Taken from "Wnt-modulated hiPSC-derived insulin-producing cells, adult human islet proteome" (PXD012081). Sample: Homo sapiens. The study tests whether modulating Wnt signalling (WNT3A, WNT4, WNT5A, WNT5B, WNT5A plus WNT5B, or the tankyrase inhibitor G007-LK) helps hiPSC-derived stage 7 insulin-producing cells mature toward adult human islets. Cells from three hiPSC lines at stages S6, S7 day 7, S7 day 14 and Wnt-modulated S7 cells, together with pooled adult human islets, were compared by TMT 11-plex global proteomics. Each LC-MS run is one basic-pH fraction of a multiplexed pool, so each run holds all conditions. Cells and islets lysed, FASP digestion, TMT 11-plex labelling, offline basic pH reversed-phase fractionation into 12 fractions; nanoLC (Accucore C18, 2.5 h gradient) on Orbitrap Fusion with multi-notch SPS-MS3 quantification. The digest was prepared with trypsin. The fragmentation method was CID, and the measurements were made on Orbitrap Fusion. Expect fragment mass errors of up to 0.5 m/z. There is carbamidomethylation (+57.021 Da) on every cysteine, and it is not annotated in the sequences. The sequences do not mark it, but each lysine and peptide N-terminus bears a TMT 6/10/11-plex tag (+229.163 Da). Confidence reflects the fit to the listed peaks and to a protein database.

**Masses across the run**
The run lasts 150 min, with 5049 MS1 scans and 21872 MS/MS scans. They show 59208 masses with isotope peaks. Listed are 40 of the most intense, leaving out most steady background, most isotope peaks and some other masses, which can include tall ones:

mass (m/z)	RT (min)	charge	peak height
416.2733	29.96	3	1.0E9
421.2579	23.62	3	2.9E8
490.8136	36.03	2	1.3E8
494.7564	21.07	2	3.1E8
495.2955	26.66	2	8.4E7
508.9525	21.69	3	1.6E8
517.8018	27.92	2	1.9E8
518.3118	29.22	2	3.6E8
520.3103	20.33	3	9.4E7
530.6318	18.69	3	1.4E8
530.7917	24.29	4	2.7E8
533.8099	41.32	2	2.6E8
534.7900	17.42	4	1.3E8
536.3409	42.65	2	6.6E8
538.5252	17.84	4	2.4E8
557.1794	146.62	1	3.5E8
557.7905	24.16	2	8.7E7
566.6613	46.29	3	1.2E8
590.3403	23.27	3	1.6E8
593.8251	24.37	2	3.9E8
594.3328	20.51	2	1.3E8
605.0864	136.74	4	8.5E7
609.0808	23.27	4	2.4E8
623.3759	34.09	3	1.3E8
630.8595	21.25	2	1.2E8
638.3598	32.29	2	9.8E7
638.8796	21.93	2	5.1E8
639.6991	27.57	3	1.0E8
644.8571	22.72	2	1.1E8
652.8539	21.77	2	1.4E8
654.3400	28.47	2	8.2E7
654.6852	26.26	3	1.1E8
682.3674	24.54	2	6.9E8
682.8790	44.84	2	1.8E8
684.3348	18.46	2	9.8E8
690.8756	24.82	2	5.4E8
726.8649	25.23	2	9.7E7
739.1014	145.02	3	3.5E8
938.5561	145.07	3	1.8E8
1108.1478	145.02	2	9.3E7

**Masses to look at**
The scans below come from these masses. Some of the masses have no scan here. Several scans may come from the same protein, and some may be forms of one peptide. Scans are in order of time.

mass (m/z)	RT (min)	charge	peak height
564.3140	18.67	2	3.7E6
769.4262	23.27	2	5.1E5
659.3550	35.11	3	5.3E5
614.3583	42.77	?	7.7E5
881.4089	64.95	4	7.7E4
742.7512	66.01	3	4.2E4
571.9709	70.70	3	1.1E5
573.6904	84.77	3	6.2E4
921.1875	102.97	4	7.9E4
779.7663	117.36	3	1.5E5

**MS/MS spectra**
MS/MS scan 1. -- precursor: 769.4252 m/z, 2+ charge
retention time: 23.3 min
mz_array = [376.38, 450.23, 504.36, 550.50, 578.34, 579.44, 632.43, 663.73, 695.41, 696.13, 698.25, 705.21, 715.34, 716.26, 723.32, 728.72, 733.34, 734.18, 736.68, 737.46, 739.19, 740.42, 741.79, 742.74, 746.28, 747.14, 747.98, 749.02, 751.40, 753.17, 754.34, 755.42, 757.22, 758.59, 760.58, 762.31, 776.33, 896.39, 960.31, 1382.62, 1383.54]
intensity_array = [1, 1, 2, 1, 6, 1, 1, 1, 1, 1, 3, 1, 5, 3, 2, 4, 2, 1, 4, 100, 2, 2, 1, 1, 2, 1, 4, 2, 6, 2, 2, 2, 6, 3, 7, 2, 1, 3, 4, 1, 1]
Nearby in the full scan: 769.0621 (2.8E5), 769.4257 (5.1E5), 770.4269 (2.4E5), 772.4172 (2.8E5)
Fragment annotation: b(3) at 578.34, b(3) 13C at 579.44, p-H2O^2+ at 760.58, y(7) at 960.31
Hits:
  GYQPTPAM(+15.99)AK (0.90)

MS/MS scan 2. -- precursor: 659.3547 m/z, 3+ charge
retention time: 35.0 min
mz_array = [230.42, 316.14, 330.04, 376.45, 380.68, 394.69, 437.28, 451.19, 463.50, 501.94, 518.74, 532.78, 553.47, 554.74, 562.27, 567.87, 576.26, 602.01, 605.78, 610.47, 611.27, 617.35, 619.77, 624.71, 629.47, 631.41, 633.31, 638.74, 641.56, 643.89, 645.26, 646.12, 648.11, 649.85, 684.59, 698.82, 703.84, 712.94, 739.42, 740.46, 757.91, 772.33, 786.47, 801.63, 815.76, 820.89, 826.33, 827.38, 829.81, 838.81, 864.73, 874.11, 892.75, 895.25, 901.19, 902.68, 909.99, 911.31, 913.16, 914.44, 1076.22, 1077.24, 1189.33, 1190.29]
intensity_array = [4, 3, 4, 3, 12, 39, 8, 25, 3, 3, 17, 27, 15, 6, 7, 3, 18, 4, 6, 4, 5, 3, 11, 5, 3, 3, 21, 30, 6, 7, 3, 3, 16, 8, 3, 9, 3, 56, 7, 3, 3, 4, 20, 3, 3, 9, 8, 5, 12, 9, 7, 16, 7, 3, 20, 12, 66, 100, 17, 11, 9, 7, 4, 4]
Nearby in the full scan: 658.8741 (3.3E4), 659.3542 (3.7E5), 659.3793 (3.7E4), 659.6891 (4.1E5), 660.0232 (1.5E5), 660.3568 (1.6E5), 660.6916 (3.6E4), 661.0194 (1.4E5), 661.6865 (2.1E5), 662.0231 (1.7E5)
Fragment annotation: b(3)^2+ at 394.69, b(4)^2+ at 451.19, b(7)^2+ at 619.77, b(8)-H2O^2+ at 638.74, b(8)^2+ at 648.11, b(11)-NH3^2+ or b(11)-H2O^2+ at 820.89, y(8) at 826.33, y(8) 13C at 827.38, y(13)^2+ at 838.81, y(9)-H2O at 895.25, b(13)^2+ at 901.19, y(9) at 913.16, y(10) at 1076.22, y(10) 13C at 1077.24, y(11) at 1189.33
Hits:
  AKELYSSGEFSSGR (0.99)

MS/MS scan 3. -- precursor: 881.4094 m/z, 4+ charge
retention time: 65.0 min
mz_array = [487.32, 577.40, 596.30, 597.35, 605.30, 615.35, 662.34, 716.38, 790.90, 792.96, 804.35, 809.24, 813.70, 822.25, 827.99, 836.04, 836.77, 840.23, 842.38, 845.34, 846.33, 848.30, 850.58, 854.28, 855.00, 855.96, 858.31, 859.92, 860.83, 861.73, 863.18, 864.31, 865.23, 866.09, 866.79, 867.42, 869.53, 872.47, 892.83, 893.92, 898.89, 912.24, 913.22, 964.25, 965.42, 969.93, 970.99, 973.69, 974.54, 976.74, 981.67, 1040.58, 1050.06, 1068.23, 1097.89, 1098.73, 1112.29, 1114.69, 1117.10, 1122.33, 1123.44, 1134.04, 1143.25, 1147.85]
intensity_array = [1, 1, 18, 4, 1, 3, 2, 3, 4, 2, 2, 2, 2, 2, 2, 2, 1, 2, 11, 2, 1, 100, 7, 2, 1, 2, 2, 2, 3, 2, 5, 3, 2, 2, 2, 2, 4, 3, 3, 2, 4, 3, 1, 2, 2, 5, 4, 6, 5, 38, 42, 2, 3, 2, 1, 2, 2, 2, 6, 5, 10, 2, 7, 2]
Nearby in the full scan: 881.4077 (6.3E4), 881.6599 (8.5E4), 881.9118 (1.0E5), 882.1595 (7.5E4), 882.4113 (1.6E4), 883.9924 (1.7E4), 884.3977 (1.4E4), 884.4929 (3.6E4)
Fragment annotation: y(6) at 596.30, y(6) 13C at 597.35, b(5) at 662.34, y(27)-H2O^3+ at 842.38, y(27)^3+ at 848.30, b(29)^3+ or b(19)^2+ at 976.74, b(8) at 981.67
Hits:
  GGNFGFGDSR(+28.03)GGGGNFGPGPGSNFRGGSDGYGSGR (0.25)
  GGNFGFGDSRGGGGNFGPGPGSNFR(+28.03)GGSDGYGSGR (0.05)
  none of these (0.70)

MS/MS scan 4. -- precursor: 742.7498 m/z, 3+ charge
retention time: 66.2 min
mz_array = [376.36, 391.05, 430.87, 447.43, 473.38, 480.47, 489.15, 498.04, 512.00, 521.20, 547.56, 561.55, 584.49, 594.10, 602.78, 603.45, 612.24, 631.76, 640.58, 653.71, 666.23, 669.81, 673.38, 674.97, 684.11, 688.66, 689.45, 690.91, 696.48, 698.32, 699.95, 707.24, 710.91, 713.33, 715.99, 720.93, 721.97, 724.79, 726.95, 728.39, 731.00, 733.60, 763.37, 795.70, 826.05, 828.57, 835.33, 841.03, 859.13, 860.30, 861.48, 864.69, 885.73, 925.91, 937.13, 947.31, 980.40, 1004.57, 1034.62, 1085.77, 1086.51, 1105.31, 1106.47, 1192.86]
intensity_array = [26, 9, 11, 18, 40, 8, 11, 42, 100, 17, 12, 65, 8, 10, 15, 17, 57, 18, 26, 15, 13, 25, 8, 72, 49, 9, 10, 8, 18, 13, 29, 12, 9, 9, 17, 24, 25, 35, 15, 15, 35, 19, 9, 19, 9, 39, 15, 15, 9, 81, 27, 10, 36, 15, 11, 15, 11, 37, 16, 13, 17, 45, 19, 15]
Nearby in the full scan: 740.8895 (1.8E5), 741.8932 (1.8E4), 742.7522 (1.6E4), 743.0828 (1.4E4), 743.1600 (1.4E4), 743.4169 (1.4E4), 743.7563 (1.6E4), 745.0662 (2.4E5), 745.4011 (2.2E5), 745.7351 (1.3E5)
Fragment annotation: y(1) at 376.36, y(6)^2+ at 430.87, b(8)^2+ at 512.00, b(9)^2+ at 561.55, a(4) at 584.49, y(10)^2+ or b(10)-H2O^2+ at 602.78, y(4) at 603.45, b(10)^2+ or b(4) at 612.24, b(11)^2+ at 640.58, b(12)-H2O^2+ at 674.97, b(12)^2+ at 684.11, y(12)^2+ at 699.95, b(5) at 713.33, y(5) at 763.37, b(6) at 828.57, b(15)^2+ at 841.03, y(6) at 860.30, y(6) 13C at 861.48, y(15)^2+ at 864.69, b(7) at 885.73, b(17)^2+ at 925.91, y(8) at 1004.57
Hits:
  AVVITDGHVTGSPCGGIK (0.99)

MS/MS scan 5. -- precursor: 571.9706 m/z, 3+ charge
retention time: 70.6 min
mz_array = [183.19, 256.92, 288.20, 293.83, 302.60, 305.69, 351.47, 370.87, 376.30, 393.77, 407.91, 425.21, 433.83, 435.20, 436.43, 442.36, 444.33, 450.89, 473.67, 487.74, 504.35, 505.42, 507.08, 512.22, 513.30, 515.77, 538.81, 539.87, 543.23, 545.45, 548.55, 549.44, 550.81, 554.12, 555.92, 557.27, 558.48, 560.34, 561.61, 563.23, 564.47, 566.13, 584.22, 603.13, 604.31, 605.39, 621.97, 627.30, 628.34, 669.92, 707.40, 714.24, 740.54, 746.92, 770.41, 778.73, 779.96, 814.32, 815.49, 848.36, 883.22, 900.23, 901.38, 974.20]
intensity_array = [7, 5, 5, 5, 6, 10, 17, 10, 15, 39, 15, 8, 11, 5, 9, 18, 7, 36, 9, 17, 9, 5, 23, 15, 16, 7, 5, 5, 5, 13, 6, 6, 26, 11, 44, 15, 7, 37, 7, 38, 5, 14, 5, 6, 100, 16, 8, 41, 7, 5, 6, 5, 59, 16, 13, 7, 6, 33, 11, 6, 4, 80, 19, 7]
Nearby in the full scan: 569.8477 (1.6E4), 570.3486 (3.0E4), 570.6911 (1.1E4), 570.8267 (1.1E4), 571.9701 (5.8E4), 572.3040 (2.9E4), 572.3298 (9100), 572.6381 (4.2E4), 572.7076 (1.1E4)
Fragment annotation: y(2) at 288.20, y(6)^2+ at 370.87, y(3) at 425.21, b(2) at 444.33, y(7)^2+ at 450.89, b(6)^2+ at 487.74, y(8)^2+ at 507.08, y(4) at 512.22, y(9)^2+ at 555.92, p-H2O^3+ at 566.13, b(3) at 604.31, b(3) 13C at 605.39, y(5) at 627.30, y(5) 13C at 628.34, y(6) at 740.54, b(11)^2+ at 770.41, b(5) at 814.32, b(5) 13C at 815.49, y(7) at 900.23, y(7) 13C at 901.38
Hits:
  ITCPICIDSHIR (0.99)

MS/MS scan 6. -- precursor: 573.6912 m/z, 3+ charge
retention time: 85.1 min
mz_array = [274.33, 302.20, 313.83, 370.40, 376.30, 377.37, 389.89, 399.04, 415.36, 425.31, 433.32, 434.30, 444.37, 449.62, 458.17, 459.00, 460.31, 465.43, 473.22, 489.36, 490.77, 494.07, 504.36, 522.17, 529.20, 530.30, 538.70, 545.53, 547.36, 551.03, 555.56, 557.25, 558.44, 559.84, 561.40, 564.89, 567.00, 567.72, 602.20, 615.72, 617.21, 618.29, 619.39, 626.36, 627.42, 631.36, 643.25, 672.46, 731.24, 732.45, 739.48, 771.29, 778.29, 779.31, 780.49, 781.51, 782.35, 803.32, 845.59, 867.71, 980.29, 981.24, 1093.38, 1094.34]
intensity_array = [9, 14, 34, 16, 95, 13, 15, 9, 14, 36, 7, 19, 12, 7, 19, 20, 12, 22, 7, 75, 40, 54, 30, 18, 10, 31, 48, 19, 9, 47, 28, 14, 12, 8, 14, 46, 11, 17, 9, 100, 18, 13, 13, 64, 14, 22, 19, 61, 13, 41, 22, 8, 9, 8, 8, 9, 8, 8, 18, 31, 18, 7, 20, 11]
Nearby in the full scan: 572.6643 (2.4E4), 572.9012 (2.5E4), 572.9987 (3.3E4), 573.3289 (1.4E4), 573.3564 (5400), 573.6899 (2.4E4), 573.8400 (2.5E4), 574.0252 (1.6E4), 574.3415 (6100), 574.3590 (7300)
Fragment annotation: y(3)^2+ at 313.83, y(4)^2+ at 370.40, y(1) at 376.30, y(1) 13C at 377.37, b(6)-H2O^2+ at 389.89, b(6)^2+ at 399.04, b(7)-H2O^2+ at 425.31, b(7)^2+ at 434.30, b(2) at 458.17, y(2) at 489.36, b(8)^2+ at 490.77, b(9)^2+ at 547.36, p-H2O^3+ at 567.72, b(10)^2+ at 615.72, y(3) at 626.36, y(3) 13C at 627.42, y(10)^2+ at 631.36, b(11)^2+ at 672.46, y(4) at 739.48
Hits:
  EVPPGSAIIHIK (0.99)

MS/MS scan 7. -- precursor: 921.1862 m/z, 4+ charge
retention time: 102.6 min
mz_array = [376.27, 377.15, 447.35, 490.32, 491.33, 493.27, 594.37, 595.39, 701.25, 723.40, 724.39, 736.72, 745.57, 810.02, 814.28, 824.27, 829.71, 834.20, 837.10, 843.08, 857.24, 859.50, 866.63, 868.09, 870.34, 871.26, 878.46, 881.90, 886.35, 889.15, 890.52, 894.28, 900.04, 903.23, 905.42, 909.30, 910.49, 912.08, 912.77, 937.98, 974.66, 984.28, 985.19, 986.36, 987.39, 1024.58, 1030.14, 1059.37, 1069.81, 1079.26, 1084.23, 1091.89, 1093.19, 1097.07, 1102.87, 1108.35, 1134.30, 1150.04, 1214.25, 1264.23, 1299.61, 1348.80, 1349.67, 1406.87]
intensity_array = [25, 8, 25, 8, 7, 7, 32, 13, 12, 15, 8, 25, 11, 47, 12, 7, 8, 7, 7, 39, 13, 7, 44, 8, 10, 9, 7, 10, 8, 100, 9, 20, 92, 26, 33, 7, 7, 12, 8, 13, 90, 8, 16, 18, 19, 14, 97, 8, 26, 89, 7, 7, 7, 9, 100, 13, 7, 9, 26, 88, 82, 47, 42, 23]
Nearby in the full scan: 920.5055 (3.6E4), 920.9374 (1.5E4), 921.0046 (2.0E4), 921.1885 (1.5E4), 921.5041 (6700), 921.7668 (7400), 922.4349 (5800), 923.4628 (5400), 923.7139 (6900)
Fragment annotation: y(1) at 376.27, y(1) 13C at 377.15, y(2) at 447.35, y(6)^2+ at 493.27, y(3) at 594.37, y(3) 13C at 595.39, y(4) at 723.40, y(4) 13C at 724.39, b(11)^2+ at 745.57, b(19)^3+ at 810.02, y(20)^3+ or b(20)^3+ at 843.08, y(5) at 870.34, b(22)^3+ at 900.04, b(15)^2+ at 984.28, b(24)^3+ at 987.39, b(25)^3+ at 1030.14, b(26)^3+ at 1079.26, y(17)^2+ at 1097.07, b(27)^3+ at 1102.87, b(18)^2+ at 1150.04, b(20)^2+ at 1264.23, b(21)^2+ at 1299.61, b(23)^2+ at 1406.87
Hits:
  HSVEVTNCFSVPHN(+0.98)ESEDEVAVDM(+15.99)EFAK (0.55)
  HSVEVTN(+0.98)CFSVPHNESEDEVAVDM(+15.99)EFAK (0.25)
  none of these (0.20)

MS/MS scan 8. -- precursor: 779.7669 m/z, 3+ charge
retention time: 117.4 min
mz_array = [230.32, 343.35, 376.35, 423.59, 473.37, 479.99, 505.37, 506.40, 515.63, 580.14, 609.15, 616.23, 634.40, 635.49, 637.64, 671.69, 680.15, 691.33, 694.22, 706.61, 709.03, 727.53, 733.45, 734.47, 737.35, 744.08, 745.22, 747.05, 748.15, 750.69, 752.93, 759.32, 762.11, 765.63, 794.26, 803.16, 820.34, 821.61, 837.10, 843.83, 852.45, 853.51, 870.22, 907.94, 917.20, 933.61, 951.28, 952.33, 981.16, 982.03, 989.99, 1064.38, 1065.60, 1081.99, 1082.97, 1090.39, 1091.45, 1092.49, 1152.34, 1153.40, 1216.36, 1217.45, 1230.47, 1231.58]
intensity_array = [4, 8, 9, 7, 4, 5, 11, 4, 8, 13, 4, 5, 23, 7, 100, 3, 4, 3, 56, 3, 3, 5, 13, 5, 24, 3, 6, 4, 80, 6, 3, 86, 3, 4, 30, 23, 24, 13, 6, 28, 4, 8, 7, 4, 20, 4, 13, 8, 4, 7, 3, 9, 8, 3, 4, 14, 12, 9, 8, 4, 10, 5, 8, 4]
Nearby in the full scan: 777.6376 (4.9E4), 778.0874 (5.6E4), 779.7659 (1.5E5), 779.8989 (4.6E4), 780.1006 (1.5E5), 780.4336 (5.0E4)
Fragment annotation: y(1) at 376.35, b(4)^2+ at 479.99, y(2) at 505.37, y(2) 13C at 506.40, b(6)^2+ at 580.14, y(3) at 634.40, y(3) 13C at 635.49, b(7)^2+ at 637.64, b(8)^2+ at 694.22, y(4) at 733.45, y(4) 13C at 734.47, y(11)^2+ at 747.05, b(9)^2+ at 759.32, b(10)-H2O^2+ at 794.26, b(10)^2+ at 803.16, y(5) at 820.34, b(11)-H2O^2+ or b(11)-NH3^2+ at 843.83, b(11)^2+ at 852.45, b(12)^2+ at 917.20, y(6) at 951.28, y(6) 13C at 952.33, y(13)^2+ at 989.99, y(7) at 1064.38
Hits:
  EKELAEDIMSVEEK (0.99)

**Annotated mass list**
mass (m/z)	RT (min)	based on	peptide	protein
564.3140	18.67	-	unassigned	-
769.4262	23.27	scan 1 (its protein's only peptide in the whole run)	GYQPTPAM(+15.99)AK	EPS8L2 (rests on one peptide)
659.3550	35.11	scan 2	AKELYSSGEFSSGR	INTS4
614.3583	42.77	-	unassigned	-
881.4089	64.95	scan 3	GGNFGFGDSR(+28.03)GGGGNFGPGPGSNFRGGSDGYGSGR (only a guess)	HNRNPA2B1, if the peptide is right
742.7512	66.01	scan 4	AVVITDGHVTGSPCGGIK	COL6A2
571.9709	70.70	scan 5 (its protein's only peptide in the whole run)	ITCPICIDSHIR	MIB2 (rests on one peptide)
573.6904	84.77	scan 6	EVPPGSAIIHIK	MDC1
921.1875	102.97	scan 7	HSVEVTNCFSVPHN(+0.98)ESEDEVAVDM(+15.99)EFAK (uncertain)	EIF3F, if the peptide is right
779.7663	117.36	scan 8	EKELAEDIMSVEEK	TTC19